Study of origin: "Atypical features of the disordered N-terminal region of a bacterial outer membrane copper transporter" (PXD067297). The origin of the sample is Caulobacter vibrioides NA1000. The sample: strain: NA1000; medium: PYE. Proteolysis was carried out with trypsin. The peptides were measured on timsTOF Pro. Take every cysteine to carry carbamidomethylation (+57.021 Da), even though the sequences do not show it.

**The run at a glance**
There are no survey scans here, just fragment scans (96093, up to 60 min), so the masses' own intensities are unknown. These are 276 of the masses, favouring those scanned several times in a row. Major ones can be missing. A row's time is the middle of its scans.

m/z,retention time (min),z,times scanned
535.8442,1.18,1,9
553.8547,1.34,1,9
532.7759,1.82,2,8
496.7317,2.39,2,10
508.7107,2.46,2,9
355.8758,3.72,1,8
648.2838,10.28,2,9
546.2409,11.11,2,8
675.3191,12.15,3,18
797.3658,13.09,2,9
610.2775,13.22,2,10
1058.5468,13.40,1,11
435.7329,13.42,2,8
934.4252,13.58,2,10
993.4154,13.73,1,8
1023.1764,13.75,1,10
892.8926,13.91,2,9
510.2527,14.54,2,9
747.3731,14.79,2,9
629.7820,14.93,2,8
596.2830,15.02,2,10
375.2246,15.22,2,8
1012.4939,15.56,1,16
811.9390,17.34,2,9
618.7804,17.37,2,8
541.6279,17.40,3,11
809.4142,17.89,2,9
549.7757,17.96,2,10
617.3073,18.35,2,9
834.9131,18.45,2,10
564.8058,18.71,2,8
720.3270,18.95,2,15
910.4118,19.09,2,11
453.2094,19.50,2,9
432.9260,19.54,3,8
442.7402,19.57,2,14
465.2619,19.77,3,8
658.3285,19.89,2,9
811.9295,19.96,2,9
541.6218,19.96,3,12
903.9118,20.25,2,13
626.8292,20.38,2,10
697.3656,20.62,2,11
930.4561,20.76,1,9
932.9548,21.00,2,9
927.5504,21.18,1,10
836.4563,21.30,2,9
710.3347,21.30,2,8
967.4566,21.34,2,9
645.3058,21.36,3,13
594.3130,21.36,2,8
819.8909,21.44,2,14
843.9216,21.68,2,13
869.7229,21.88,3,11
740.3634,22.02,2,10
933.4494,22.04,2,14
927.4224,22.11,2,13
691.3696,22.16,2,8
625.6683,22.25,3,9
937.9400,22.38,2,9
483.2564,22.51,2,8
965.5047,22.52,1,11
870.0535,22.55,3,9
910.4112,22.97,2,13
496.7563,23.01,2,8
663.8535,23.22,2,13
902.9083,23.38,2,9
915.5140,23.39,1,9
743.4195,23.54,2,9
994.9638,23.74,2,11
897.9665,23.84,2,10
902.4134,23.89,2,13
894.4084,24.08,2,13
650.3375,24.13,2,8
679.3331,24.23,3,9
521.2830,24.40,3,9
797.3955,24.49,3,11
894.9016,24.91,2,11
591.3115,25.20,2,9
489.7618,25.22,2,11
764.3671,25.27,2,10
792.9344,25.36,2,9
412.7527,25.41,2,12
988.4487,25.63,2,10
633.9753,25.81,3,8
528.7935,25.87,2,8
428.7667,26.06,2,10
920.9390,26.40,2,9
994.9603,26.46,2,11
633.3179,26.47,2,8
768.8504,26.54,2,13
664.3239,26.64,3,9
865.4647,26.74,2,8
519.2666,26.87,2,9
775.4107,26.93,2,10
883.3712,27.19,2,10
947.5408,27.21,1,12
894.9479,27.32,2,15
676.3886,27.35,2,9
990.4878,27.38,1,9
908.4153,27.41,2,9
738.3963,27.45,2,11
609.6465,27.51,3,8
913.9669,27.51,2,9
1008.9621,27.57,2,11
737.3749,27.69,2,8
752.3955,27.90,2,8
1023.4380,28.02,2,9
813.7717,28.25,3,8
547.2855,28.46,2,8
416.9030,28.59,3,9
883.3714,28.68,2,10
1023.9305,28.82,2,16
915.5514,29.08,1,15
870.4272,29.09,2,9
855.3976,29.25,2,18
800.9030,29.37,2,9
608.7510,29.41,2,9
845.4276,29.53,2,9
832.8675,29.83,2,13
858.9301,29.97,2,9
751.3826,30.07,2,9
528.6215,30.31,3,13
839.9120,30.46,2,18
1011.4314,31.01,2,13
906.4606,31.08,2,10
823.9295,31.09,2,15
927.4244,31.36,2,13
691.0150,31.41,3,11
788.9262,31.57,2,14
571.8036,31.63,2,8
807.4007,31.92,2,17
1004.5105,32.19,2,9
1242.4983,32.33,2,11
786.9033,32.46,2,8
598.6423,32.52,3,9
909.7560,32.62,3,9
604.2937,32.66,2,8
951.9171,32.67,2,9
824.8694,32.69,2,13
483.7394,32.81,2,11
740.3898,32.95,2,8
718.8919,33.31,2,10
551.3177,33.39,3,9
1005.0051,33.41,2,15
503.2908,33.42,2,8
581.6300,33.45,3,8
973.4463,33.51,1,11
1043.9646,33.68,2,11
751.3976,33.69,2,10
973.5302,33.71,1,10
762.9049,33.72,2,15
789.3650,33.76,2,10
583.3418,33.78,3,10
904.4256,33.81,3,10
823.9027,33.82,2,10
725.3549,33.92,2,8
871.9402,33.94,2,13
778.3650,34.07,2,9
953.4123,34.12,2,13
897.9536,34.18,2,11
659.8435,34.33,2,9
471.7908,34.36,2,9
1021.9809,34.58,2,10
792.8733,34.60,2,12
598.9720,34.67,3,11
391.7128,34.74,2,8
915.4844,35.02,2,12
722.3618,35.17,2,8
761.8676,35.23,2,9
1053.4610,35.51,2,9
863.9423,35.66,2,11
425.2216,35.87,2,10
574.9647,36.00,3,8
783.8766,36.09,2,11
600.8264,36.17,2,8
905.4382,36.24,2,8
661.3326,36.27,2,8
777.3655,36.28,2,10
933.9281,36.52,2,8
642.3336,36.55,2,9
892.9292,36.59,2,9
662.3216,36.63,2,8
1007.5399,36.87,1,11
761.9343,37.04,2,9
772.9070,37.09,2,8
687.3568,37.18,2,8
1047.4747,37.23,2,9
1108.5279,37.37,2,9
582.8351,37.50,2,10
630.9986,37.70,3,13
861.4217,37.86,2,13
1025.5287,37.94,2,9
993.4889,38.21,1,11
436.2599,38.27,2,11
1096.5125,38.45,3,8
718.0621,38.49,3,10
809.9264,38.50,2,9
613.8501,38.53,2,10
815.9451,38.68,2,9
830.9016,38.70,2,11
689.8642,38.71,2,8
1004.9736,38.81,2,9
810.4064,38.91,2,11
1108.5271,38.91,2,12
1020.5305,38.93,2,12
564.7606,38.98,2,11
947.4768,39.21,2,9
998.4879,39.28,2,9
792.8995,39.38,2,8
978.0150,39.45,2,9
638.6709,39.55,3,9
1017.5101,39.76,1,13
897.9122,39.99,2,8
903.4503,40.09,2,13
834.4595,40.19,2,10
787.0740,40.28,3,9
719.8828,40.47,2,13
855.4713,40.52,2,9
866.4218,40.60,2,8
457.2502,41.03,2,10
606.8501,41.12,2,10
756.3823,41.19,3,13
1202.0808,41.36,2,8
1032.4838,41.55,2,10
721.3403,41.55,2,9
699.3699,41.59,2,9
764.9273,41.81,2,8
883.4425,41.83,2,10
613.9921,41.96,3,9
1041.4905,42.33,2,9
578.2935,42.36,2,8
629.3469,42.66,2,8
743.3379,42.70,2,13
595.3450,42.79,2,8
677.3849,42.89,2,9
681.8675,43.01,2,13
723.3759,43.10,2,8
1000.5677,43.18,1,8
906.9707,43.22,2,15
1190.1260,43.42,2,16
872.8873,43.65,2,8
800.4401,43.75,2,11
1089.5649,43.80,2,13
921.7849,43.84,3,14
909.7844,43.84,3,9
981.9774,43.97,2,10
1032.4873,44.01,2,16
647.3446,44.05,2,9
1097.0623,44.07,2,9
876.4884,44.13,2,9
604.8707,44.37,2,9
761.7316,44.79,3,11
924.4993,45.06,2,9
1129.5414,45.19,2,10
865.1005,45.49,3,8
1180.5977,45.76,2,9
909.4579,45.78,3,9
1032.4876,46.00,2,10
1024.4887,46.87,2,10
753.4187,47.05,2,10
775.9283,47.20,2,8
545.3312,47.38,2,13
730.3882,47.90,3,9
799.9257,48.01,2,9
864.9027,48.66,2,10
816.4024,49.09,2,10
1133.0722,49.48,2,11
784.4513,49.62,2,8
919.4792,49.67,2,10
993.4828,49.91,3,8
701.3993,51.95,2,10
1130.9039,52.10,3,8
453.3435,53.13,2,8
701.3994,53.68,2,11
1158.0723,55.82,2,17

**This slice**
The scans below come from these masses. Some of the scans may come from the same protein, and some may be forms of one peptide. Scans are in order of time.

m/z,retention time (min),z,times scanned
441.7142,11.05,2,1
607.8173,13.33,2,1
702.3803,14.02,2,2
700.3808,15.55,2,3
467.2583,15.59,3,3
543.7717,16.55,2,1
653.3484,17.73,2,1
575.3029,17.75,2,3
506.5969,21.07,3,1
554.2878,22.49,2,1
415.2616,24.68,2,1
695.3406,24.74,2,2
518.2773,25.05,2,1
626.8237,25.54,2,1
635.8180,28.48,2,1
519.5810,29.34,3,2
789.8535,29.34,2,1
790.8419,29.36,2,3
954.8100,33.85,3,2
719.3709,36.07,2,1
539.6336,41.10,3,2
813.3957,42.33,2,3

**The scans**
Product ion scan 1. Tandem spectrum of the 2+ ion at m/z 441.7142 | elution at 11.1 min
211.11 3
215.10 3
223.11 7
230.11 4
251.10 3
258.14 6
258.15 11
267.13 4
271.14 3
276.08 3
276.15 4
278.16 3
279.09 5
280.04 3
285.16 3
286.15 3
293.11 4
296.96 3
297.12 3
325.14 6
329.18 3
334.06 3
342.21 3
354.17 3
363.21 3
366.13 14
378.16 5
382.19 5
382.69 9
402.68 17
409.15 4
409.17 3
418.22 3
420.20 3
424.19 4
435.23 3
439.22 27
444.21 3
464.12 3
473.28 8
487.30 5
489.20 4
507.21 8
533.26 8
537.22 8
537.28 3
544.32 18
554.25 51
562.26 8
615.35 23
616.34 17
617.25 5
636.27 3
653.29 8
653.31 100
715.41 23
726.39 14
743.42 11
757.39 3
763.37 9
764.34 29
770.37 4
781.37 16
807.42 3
Peptide matches: {"TQVDYEK": "95%"}
From: Histidine triad (HIT) hydrolase (CCNA_01215, A0A0H3C7E5)
Peak annotations: {"y5+": 653.31, "y4+": 554.25, "y6-NH3+": 764.34, "y3+": 439.22, "y6+": 781.37, "y2-H2O+": 258.15, "y6-H2O+": 763.37, "y4-NH3+": 537.22, "int. VDYE": 507.21, "y6-H2O++": 382.19, "int. YE": 293.11, "b2+": 230.11, "b4+": 444.21, "b3+": 329.18}

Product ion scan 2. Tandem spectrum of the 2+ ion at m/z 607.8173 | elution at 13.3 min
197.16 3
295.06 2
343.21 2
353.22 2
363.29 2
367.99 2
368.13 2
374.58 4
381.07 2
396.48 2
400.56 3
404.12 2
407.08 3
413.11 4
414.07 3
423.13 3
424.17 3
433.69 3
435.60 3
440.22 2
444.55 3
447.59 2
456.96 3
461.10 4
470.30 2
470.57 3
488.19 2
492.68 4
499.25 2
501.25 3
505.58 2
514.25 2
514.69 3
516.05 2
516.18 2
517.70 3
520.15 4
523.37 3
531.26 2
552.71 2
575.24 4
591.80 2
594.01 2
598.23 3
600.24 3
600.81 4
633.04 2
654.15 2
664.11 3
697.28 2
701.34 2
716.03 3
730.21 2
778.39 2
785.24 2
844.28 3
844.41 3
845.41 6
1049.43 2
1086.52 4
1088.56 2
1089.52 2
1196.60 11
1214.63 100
Peptide matches: {"KEIVCGAPNAR": "90%"}
From: Phenylalanine--tRNA ligase beta subunit (pheT, Q9A9E5)
Peak annotations: {"parent+": 1214.63, "y10+": 1086.52, "y8+": 844.41, "b3-H2O+": 353.22, "y4-NH3+": 440.22, "b4+": 470.30}

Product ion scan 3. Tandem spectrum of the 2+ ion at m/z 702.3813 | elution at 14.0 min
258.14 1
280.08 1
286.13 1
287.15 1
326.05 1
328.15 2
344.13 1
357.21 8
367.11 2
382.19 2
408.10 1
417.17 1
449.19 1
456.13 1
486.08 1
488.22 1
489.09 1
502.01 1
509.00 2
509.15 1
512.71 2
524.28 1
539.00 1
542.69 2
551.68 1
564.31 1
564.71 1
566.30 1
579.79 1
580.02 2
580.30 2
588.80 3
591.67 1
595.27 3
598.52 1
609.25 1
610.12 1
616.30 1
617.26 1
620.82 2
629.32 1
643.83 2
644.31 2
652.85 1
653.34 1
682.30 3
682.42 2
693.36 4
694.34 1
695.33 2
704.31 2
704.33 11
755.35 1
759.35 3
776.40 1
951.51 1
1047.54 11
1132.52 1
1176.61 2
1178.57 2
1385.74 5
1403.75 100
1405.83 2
Peptide matches: {"VKEPQKVEW(+3.99)EK": "85%"}
From: Alanine dehydrogenase (CCNA_03689, A0A0H3CC84)
Peak annotations: {"parent+": 1403.75, "y8+": 1047.54, "b3+": 357.21, "y9++": 588.80, "y4+": 595.27, "y10-H2O++": 643.83, "b10-NH3++": 620.82, "b10++": 629.32, "y9-H2O++": 579.79, "y8++": 524.28, "y10++": 652.85, "b5-H2O+": 564.31, "y5+": 694.34, "y2-H2O+": 258.14}

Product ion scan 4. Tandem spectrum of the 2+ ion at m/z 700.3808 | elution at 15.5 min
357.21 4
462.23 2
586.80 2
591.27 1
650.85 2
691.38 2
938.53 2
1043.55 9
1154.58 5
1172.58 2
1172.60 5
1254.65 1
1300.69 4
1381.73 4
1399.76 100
Relative to scan 3, the neutral mass is about 4.00 Da lighter. The peaks in common include scan 3's b3+. Shifted by that mass, divided by the ion's charge: scan 3's y4+ to 591.27, y8+ to 1043.55, y9++ to 586.80, y10++ to 650.85.
Peptide matches: {"VKEPQKVEWEK": "99%"}
From: Alanine dehydrogenase (CCNA_03689, A0A0H3CC84)
Peak annotations: {"parent+": 1399.76, "y8+": 1043.55, "y9-H2O+": 1154.58, "y9+": 1172.60, "b3+": 357.21, "y10+": 1300.69, "y3+": 462.23, "parent-H2O++": 691.38, "y9++": 586.80, "y10++": 650.85, "b8+": 938.53, "y4+": 591.27}

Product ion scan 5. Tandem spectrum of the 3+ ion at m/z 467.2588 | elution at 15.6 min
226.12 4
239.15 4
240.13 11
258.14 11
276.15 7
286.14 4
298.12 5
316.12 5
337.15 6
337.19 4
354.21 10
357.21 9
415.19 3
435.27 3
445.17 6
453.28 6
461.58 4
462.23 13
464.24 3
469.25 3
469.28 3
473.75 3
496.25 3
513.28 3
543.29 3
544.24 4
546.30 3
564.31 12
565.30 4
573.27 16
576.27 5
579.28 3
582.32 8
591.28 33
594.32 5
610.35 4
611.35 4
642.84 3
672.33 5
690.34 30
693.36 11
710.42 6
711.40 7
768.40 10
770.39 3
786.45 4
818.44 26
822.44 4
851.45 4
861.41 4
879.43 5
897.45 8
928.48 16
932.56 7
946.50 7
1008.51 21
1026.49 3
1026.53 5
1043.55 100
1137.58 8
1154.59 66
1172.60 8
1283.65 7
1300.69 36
Same neutral mass as scan 4, at another charge and at about the same time. Shared peaks include that scan's b3+, y3+, y4+, y8+, y9+ and y10+.
Peptide matches: {"VKEPQKVEWEK": "99%"}
From: Alanine dehydrogenase (CCNA_03689, A0A0H3CC84)
Peak annotations: {"y8+": 1043.55, "y9-H2O+": 1154.59, "y10+": 1300.69, "y4+": 591.28, "y5+": 690.34, "y6+": 818.44, "y7-H2O+": 928.48, "y4-H2O+": 573.27, "y3+": 462.23, "b5-H2O+": 564.31, "y2-H2O+": 258.14, "int. PQKVEW": 768.40, "int. PQK": 354.21, "b3+": 357.21, "y9+": 1172.60, "b5+": 582.32, "y10-NH3+": 1283.65, "y7+": 946.50, "y2+": 276.15, "int. PQKV": 453.28, "int. EWE": 445.17, "b6+": 710.42, "y8-NH3+": 1026.53, "y5-H2O+": 672.33, "int. VEWE": 544.24, "parent-NH3+++": 461.58, "b5-NH3+": 565.30, "y7++": 473.75, "y8-H2O++": 513.28, "int. VEW": 415.19, "int. KVEW": 543.29}

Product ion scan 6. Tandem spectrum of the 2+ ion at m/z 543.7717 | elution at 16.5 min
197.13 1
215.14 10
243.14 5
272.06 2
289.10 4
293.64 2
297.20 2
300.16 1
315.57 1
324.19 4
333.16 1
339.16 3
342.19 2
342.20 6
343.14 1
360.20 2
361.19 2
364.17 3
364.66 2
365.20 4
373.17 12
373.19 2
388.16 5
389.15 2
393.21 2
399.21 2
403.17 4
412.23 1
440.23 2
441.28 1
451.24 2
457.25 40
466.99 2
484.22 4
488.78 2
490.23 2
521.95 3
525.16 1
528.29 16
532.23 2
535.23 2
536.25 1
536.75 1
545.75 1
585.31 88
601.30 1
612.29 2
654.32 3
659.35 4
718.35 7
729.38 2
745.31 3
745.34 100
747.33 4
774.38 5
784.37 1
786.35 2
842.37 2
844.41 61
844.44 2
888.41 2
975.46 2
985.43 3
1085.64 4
Peptide matches: {"EIVCGAPNAR": "99%"}
From: Phenylalanine--tRNA ligase beta subunit (pheT, Q9A9E5)
Peak annotations: {"y7+": 745.34, "y6+": 585.31, "y8+": 844.41, "y4+": 457.25, "y5+": 528.29, "y7++": 373.17, "a2+": 215.14, "b3+": 342.20, "int. VCGA": 388.16, "b2+": 243.14, "b3-H2O+": 324.19, "b4-H2O+": 484.22, "int. CGA": 289.10, "y4-NH3+": 440.23, "b6-H2O+": 612.29, "y3-H2O+": 342.19, "y7-NH3++": 364.66, "y3+": 360.20}

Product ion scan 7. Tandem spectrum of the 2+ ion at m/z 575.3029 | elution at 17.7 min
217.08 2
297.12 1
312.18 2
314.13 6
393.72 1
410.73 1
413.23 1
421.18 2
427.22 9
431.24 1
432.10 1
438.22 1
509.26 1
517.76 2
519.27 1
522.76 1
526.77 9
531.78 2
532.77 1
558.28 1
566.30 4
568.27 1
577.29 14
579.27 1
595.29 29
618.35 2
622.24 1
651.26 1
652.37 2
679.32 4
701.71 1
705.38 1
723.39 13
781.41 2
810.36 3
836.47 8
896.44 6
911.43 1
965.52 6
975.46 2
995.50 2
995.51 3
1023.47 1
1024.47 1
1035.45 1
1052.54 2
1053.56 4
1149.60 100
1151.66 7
Peptide matches: {"PSEIKPGEHR": "99%"}
From: Alanine dehydrogenase (CCNA_03689, A0A0H3CC84)
Peak annotations: {"parent+": 1149.60, "y5+": 595.29, "y5-H2O+": 577.29, "y6+": 723.39, "y9++": 526.77, "b4+": 427.22, "y7+": 836.47, "y8+": 965.52, "b3+": 314.13, "parent-H2O++": 566.30, "int. PGEH": 421.18, "y2+": 312.18, "y9-H2O++": 517.76, "y9+": 1052.54, "b6+": 652.37, "y6-H2O+": 705.38}

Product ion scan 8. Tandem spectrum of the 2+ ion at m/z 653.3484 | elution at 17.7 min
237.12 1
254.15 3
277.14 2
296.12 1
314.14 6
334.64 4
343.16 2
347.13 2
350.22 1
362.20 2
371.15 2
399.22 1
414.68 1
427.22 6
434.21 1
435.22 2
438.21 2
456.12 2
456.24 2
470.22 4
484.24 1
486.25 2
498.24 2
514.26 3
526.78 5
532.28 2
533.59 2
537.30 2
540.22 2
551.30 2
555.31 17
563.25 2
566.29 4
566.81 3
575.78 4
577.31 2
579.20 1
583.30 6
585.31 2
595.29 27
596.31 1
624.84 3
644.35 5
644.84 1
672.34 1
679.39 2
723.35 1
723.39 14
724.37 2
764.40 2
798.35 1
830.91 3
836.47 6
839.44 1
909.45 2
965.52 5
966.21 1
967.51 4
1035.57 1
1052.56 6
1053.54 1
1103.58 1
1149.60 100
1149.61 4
Against scan 7, the neutral mass is about 156.09 Da heavier. Recurring here: scan 7's y5+, y6+, y7+, y8+, y9+ and y9++. Moved by the same mass: scan 7's b3+ to 470.22 (b5+ here), b4+ to 583.30 (b6+ here).
Peptide matches: {"GVPSEIKPGEHR": "99%"}
From: Alanine dehydrogenase (CCNA_03689, A0A0H3CC84)
Peak annotations: {"y10+": 1149.60, "y5+": 595.29, "a6+": 555.31, "y6+": 723.39, "y9+": 1052.56, "int. PSEI": 427.22, "y7+": 836.47, "b6+": 583.30, "int. PSE": 314.14, "parent-H2O++": 644.35, "y8+": 965.52, "y9++": 526.78, "b11++": 566.29, "b5+": 470.22, "y11++": 624.84, "b3+": 254.15, "y6++": 362.20, "y4+": 498.24, "int. PSE-H2O": 296.12, "parent-NH3++": 644.84}

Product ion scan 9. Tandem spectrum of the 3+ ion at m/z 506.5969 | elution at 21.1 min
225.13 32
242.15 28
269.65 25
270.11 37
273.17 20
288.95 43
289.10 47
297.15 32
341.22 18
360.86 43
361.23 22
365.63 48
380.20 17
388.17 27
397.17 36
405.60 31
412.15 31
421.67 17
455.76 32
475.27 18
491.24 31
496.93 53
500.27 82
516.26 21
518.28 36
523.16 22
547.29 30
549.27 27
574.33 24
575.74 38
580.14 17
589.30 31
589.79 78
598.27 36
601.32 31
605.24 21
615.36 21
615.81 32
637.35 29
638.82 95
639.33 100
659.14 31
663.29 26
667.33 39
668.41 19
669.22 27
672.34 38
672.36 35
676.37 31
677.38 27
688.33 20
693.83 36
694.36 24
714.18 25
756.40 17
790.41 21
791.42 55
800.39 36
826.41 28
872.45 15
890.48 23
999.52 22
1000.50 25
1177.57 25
Peptide matches: {"LQVCQVDTVDGRK": "90%"}
From: Phenylalanine--tRNA ligase beta subunit (pheT, Q9A9E5)
Peak annotations: {"y11++": 638.82, "y9-H2O++": 500.27, "y12-H2O++": 693.83, "b2-NH3+": 225.13, "y10++": 589.30, "b2+": 242.15, "int. QVC": 388.17, "y10+": 1177.57, "y9-NH3+": 1000.50, "y5+": 574.33, "y9-H2O+": 999.52, "y7+": 790.41, "y4+": 475.27, "b3+": 341.22, "y8-NH3+": 872.45}

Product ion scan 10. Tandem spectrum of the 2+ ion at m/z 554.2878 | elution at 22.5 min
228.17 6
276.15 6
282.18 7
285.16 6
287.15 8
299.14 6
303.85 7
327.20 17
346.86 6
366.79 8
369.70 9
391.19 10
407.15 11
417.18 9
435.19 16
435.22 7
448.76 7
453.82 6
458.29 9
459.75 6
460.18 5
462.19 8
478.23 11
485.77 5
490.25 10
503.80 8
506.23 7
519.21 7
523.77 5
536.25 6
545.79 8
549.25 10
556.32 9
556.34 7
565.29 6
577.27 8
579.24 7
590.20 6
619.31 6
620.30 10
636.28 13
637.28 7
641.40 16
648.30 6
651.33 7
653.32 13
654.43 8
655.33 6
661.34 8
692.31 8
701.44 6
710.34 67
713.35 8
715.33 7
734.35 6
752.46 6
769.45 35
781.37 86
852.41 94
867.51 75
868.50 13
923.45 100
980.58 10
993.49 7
Peptide matches: {"ALAAAGYAEAVT": "99%"}
From: Phenylalanine--tRNA ligase beta subunit (pheT, Q9A9E5)
Peak annotations: {"y10+": 923.45, "y9+": 852.41, "y8+": 781.37, "y7+": 710.34, "b4+": 327.20, "int. YAEA": 435.19, "y6+": 653.32, "y5+": 490.25}

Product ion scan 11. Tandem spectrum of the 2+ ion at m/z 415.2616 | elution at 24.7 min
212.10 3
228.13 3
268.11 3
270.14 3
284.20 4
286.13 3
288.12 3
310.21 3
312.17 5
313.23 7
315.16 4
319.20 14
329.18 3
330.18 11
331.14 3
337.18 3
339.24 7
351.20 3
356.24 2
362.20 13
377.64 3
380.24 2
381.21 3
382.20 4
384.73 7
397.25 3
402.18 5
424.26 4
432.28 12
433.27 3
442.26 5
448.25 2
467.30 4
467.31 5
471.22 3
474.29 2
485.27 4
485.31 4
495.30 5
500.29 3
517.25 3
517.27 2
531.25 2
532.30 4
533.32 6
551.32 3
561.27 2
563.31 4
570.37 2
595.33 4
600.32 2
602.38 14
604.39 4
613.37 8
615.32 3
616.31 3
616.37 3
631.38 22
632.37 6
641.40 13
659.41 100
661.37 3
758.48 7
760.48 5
Peptide matches: {"AVGGILTAK": "99%"}
From: Phenylalanine--tRNA ligase beta subunit (pheT, Q9A9E5)
Peak annotations: {"y7+": 659.41, "y6+": 602.38, "y3+": 319.20, "y7-H2O+": 641.40, "y4+": 432.28, "y8+": 758.48, "int. GIL": 284.20, "b3+": 228.13}

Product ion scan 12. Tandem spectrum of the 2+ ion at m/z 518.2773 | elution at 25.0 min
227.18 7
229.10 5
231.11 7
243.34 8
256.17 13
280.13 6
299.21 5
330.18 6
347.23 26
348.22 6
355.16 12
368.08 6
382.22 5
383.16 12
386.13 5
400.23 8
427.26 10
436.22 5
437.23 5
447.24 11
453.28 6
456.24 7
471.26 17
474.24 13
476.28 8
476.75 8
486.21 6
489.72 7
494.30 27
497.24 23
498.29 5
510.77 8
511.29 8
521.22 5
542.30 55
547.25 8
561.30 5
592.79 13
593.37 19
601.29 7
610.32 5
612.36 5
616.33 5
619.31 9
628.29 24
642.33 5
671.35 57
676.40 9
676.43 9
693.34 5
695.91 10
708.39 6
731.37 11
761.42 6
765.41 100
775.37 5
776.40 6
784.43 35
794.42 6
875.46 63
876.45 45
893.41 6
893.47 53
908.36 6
Peptide matches: {"AAQGDVFTVK": "99%"}
From: Phenylalanine--tRNA ligase beta subunit (pheT, Q9A9E5)
Peak annotations: {"y7+": 765.41, "y8-H2O+": 875.46, "y8+": 893.47, "y8-NH3+": 876.45, "y4+": 494.30, "y3+": 347.23, "y5+": 593.37, "y9-NH3++": 474.24, "y8++": 447.24, "y4-H2O+": 476.28, "y6+": 708.39}

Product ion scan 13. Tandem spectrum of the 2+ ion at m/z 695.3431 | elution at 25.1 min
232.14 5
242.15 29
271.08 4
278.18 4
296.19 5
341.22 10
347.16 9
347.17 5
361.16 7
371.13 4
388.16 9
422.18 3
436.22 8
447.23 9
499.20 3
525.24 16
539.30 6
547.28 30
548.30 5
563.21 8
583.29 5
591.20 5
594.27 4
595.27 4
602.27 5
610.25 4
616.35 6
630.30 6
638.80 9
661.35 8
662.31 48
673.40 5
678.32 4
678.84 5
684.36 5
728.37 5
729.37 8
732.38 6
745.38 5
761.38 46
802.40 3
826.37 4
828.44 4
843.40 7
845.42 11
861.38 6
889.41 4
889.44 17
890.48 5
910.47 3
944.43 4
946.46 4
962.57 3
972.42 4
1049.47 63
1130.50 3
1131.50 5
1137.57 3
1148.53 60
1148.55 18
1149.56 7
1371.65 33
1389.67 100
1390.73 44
Against scan 9, this peptide measures about 128.10 Da lighter. The peaks in common include scan 9's b2+ and b3+. Moved by the same mass, divided by the ion's charge: scan 9's y4+ to 347.16 (y3+ here), y7+ to 662.31 (y6+ here), y10+ to 1049.47 (y9+ here), y10++ to 525.24 (y9++ here).
Peptide matches: {"LQVCQVDTVDGR": "99%"}
From: Phenylalanine--tRNA ligase beta subunit (pheT, Q9A9E5)
Peak annotations: {"parent+": 1389.67, "y9+": 1049.47, "y10+": 1148.53, "y6+": 662.31, "y7+": 761.38, "y5+": 547.28, "b2+": 242.15, "y8+": 889.44, "y9++": 525.24, "b3+": 341.22, "y3+": 347.16, "int. QVC": 388.16, "y11++": 638.80, "y8-H2O++": 436.22, "b7+": 843.40, "y11-NH3++": 630.30, "y2+": 232.14, "b6+": 728.37, "y10-NH3+": 1131.50, "b7-NH3+": 826.37, "b8+": 944.43}

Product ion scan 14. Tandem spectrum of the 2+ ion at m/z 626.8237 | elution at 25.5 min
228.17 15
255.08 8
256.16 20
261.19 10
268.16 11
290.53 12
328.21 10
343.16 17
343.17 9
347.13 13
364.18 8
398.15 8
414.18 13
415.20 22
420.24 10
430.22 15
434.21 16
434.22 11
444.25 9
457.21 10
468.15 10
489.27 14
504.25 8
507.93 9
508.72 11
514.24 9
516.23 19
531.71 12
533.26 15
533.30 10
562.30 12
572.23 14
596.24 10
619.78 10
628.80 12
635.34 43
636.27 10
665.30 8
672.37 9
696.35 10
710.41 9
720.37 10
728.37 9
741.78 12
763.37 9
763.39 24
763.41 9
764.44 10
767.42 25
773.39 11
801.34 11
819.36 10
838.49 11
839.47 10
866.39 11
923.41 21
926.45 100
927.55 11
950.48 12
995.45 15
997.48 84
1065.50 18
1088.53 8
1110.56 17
Peptide matches: {"AAIAYETVTDAK": "99%"}
From: Alanine dehydrogenase (CCNA_03689, A0A0H3CC84)
Peak annotations: {"y8+": 926.45, "y9+": 997.48, "y7+": 763.39, "b3+": 256.16, "y10+": 1110.56, "a3+": 228.17, "y4+": 434.22, "b7+": 720.37, "y5+": 533.30, "b11-H2O+": 1088.53}

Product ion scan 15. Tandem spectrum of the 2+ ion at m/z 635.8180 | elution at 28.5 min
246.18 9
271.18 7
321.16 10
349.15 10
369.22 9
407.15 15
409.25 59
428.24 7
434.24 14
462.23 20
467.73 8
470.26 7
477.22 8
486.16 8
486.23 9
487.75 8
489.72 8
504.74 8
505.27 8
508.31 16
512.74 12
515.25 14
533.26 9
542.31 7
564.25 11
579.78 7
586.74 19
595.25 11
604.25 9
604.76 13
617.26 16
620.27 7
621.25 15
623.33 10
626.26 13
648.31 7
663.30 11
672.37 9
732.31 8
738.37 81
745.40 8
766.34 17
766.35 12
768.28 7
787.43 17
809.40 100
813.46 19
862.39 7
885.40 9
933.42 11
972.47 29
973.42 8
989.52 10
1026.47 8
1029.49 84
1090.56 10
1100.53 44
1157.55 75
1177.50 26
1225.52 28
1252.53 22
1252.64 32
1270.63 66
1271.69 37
Peptide matches: {"LGAGYADDVYVK": "99%"}
From: Alanine dehydrogenase (CCNA_03689, A0A0H3CC84)
Peak annotations: {"y7+": 809.40, "y9+": 1029.49, "y6+": 738.37, "y11+": 1157.55, "parent+": 1270.63, "y3+": 409.25, "y10+": 1100.53, "y8+": 972.47, "b5+": 462.23, "y4+": 508.31, "int. GYAD": 407.15, "a5+": 434.24, "y9++": 515.25, "y5+": 623.33, "int. GAGY": 349.15, "y2+": 246.18, "b7+": 648.31, "b9+": 862.39}

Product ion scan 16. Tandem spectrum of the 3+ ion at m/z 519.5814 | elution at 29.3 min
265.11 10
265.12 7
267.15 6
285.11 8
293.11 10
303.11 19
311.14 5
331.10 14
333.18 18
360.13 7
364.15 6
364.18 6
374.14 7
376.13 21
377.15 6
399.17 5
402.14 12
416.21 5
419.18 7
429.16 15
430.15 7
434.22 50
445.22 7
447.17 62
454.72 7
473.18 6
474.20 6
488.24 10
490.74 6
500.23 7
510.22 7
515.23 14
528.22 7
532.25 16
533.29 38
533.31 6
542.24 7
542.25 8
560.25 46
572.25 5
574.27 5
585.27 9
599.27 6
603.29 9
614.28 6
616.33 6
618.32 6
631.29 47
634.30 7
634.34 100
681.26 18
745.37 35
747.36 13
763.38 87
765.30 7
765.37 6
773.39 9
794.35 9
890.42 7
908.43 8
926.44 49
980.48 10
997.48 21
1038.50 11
Relative to scan 14, this peptide measures about 304.09 Da heavier. Recurring here: that scan's y4+, y5+, y7+, y8+ and y9+. Moved by the same mass: scan 14's b3+ to 560.25 (b6+ here).
Peptide matches: {"SGCAAIAYETVTDAK": "99%"}
From: Alanine dehydrogenase (CCNA_03689, A0A0H3CC84)
Peak annotations: {"y6+": 634.34, "y7+": 763.38, "b5+": 447.17, "y4+": 434.22, "y8+": 926.44, "b7+": 631.29, "b6+": 560.25, "y5+": 533.29, "y7-H2O+": 745.37, "y9+": 997.48, "b4+": 376.13, "int. CAA": 303.11, "y3+": 333.18, "a6+": 532.25, "b5-H2O+": 429.16, "int. YE": 293.11, "b8+": 794.35, "a7+": 603.29, "y8-H2O+": 908.43, "int. GCAA": 360.13, "b6-H2O+": 542.24, "y8-H2O++": 454.72, "y5++": 267.15, "int. AYE": 364.15, "y6-H2O+": 616.33, "y4-H2O+": 416.21}

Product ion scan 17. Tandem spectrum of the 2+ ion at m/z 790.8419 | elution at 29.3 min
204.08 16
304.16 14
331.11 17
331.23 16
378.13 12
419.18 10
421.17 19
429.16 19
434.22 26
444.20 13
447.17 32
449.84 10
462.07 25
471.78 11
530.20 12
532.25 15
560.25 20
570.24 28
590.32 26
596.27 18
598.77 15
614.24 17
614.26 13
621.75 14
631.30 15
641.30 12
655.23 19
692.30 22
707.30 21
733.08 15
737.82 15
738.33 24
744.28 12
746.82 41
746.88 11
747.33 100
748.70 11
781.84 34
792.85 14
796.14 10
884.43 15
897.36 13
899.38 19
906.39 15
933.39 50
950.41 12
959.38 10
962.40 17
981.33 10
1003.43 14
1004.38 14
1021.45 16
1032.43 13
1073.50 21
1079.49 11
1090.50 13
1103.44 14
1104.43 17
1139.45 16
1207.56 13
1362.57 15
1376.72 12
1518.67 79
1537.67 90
Peptide matches: none found

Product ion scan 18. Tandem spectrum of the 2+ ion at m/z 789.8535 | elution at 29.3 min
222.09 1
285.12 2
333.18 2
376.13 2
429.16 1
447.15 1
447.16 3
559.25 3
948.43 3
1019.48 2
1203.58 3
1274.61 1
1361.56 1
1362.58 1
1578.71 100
Peptide matches: {"SGCAAIAYETVTDAK, carrying a sodium ion in place of a proton (+21.982 Da) at an undetermined site": "40%"}
From: Alanine dehydrogenase (CCNA_03689, A0A0H3CC84), if the peptide is right
Peak annotations: {"parent+": 1578.71, "b5+": 447.16, "y11+": 1203.58, "y8+": 948.43, "b4+": 376.13, "y9+": 1019.48, "y3+": 333.18, "b5-H2O+": 429.16, "y12+": 1274.61, "b13+": 1361.56}

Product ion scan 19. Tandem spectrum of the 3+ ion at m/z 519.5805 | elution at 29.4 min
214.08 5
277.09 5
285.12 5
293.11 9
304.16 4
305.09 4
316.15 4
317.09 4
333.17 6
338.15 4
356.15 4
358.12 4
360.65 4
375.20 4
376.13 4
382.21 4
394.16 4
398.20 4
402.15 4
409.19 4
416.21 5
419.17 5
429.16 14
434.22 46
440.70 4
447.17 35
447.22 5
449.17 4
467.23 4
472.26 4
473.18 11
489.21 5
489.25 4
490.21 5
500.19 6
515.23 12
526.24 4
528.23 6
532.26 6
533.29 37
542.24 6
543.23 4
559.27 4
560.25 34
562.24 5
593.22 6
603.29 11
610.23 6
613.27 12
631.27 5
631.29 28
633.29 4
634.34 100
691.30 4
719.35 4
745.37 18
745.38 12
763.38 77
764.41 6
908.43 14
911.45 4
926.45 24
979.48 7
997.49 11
Same precursor as scan 16 and at about the same time. Shared peaks include that scan's b7+, y3+, y4+, y5+, y6+, y7+, y8+ and y9+.
Peptide matches: {"SGCAAIAYETVTDAK": "99%"}
From: Alanine dehydrogenase (CCNA_03689, A0A0H3CC84)
Peak annotations: {"y6+": 634.34, "y7+": 763.38, "y4+": 434.22, "y5+": 533.29, "b5+": 447.17, "b6+": 560.25, "b7+": 631.29, "y8+": 926.45, "y7-H2O+": 745.37, "b5-H2O+": 429.16, "y8-H2O+": 908.43, "b7-H2O+": 613.27, "a7+": 603.29, "y9+": 997.49, "int. YE": 293.11, "y9-H2O+": 979.48, "y3+": 333.17, "b6-H2O+": 542.24, "a6+": 532.26, "a5+": 419.17, "y4-H2O+": 416.21, "int. YET": 394.16, "b3+": 305.09, "b4-H2O+": 358.12, "y3-NH3+": 316.15}

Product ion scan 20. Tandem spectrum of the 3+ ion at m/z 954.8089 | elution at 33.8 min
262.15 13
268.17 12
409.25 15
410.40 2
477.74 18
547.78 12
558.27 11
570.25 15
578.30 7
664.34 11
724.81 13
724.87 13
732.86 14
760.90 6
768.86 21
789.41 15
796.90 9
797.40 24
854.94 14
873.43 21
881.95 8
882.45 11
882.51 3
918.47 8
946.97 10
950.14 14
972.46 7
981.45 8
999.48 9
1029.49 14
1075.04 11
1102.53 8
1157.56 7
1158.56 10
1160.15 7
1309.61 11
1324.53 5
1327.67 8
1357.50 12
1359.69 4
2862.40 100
Against scan 15, this peptide measures about 1591.78 Da heavier. Recurring here: that scan's y3+, y8+, y9+ and y11+.
Peptide matches: {"EYVGHGHTVIVQSGAGLGAGYADDVYVK": "90%"}
From: Alanine dehydrogenase (CCNA_03689, A0A0H3CC84)
Peak annotations: {"b18-NH3++": 873.43, "y8-H2O++": 477.74, "y3+": 409.25, "b14++": 732.86, "y9+": 1029.49, "y13++": 664.34, "b18++ isotope": 882.45, "b16++": 796.90, "b18++": 881.95, "y13+": 1327.67, "y8+": 972.46, "y11+": 1157.56}

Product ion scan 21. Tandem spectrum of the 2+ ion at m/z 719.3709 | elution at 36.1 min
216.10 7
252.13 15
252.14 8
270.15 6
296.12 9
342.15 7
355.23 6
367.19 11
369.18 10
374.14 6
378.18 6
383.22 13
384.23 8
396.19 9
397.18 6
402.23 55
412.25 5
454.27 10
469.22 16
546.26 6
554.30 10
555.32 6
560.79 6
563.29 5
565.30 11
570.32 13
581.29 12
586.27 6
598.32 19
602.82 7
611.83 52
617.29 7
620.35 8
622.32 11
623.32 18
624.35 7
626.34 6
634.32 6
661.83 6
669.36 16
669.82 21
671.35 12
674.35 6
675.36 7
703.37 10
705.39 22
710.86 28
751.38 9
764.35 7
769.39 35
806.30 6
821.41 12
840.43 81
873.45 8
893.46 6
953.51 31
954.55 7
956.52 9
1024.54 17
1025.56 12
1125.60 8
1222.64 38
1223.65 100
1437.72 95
Peptide matches: {"TNPTALAFGYPASK": "99%"}
From: Histidine triad (HIT) hydrolase (CCNA_01215, A0A0H3C7E5)
Peak annotations: {"y8+": 840.43, "y4+": 402.23, "y12++": 611.83, "y12+": 1222.64, "y7+": 769.39, "y9+": 953.51, "parent-NH3++": 710.86, "b6+": 598.32, "y10+": 1024.54, "b7+": 669.36, "a6+": 570.32, "b6-NH3+": 581.29, "y6+": 622.32, "y5+": 565.30, "int. PTALA": 454.27, "y11-H2O++": 554.30, "y7-H2O+": 751.38, "b4-H2O+": 396.19, "b9+": 873.45, "y11+": 1125.60, "b2+": 216.10, "y12-H2O++": 602.82, "b4-NH3+": 397.18, "int. PTA": 270.15, "y11++": 563.29}

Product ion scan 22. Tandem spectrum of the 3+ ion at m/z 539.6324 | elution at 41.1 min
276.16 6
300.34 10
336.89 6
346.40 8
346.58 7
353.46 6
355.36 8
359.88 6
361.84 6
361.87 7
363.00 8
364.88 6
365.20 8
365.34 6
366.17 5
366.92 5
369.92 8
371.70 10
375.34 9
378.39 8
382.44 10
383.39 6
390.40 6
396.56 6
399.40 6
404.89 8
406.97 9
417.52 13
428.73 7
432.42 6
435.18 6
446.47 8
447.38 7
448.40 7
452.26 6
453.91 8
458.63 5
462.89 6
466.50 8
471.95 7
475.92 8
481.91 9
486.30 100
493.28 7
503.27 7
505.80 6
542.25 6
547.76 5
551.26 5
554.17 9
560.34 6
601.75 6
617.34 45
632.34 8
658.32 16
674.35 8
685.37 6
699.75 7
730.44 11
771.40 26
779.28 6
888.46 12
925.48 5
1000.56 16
Peptide matches: {"TKPAFSPSALMPLTR": "90%"}
From: Phenylalanine--tRNA ligase beta subunit (pheT, Q9A9E5)
Peak annotations: {"y4+": 486.30, "y5+": 617.34, "b10+": 1000.56, "y6+": 730.44, "b7++": 365.20, "b6+": 632.34, "y9++": 493.28, "y2+": 276.16, "y13-H2O++": 685.37}

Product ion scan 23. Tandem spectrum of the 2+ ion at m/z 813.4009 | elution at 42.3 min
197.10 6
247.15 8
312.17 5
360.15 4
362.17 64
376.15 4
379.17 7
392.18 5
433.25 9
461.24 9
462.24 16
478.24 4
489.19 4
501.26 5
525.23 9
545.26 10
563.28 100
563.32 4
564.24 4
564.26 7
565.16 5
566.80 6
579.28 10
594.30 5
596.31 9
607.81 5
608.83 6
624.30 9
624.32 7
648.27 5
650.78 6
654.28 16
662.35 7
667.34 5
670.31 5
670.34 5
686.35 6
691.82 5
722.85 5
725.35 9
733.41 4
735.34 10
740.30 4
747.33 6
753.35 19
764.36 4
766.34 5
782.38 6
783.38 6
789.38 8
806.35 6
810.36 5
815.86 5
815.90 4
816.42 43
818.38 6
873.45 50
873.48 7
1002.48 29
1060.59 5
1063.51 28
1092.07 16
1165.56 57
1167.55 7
Peptide matches: {"VFDVYEGPGVPDGFK": "99%"}
From: Phenylalanine--tRNA ligase beta subunit (pheT, Q9A9E5)
Peak annotations: {"y5+": 563.28, "b3+": 362.17, "y11+": 1165.56, "y9+": 873.45, "y8+": 816.42, "y10+": 1002.48, "b10+": 1063.51, "b6+": 753.35, "y5-H2O+": 545.26, "b6-H2O+": 735.34, "a5+": 596.31, "b4+": 461.24, "b5+": 624.30, "a6+": 725.35, "b2+": 247.15, "y6+": 662.35, "a7+": 782.38, "b7+": 810.36, "int. VYE": 392.18}

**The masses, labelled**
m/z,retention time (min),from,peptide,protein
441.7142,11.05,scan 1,TQVDYEK,Histidine triad (HIT) hydrolase (A0A0H3C7E5)
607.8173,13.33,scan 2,KEIVCGAPNAR,pheT
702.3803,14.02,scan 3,VKEPQKVEW(+3.99)EK,Alanine dehydrogenase (A0A0H3CC84)
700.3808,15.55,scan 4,VKEPQKVEWEK,Alanine dehydrogenase (A0A0H3CC84)
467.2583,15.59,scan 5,VKEPQKVEWEK,Alanine dehydrogenase (A0A0H3CC84)
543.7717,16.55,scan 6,EIVCGAPNAR,pheT
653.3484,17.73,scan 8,GVPSEIKPGEHR,Alanine dehydrogenase (A0A0H3CC84)
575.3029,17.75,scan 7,PSEIKPGEHR,Alanine dehydrogenase (A0A0H3CC84)
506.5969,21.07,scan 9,LQVCQVDTVDGRK,pheT
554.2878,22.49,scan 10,ALAAAGYAEAVT,pheT
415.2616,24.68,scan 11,AVGGILTAK,pheT
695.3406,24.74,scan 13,LQVCQVDTVDGR,pheT
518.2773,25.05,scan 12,AAQGDVFTVK,pheT
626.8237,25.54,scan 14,AAIAYETVTDAK,Alanine dehydrogenase (A0A0H3CC84)
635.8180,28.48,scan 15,LGAGYADDVYVK,Alanine dehydrogenase (A0A0H3CC84)
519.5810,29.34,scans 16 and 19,SGCAAIAYETVTDAK,Alanine dehydrogenase (A0A0H3CC84)
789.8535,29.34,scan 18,"SGCAAIAYETVTDAK and a sodium ion in place of a proton (+21.982 Da), position not fixed by the fragments (only a guess)","Alanine dehydrogenase (A0A0H3CC84), if the peptide is right"
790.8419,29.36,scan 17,unknown,-
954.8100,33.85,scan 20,EYVGHGHTVIVQSGAGLGAGYADDVYVK,Alanine dehydrogenase (A0A0H3CC84)
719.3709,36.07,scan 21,TNPTALAFGYPASK,Histidine triad (HIT) hydrolase (A0A0H3C7E5)
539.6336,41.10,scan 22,TKPAFSPSALMPLTR,pheT
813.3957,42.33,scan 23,VFDVYEGPGVPDGFK,pheT

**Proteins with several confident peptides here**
- Scans 1 and 21: 2 peptides of Histidine triad (HIT) hydrolase (CCNA_01215, A0A0H3C7E5). These scans cover residues 2-15 and 71-77 of its 145 residues.
- Scans 2, 6, 9, 10, 11, 12, 13, 22 and 23: 9 peptides of Phenylalanine--tRNA ligase beta subunit (pheT, Q9A9E5). These scans cover residues 62-84, 486-494, 504-515, 606-615, 699-713 and 745-759 of its 799 residues.
- Scans 3, 4, 5, 7, 8, 14, 15, 16, 19 and 20: 7 peptides of Alanine dehydrogenase (CCNA_03689, A0A0H3CC84). These scans cover residues 4-15, 25-52, 74-84 and 110-124 of its 370 residues. Scan 18 may belong here too.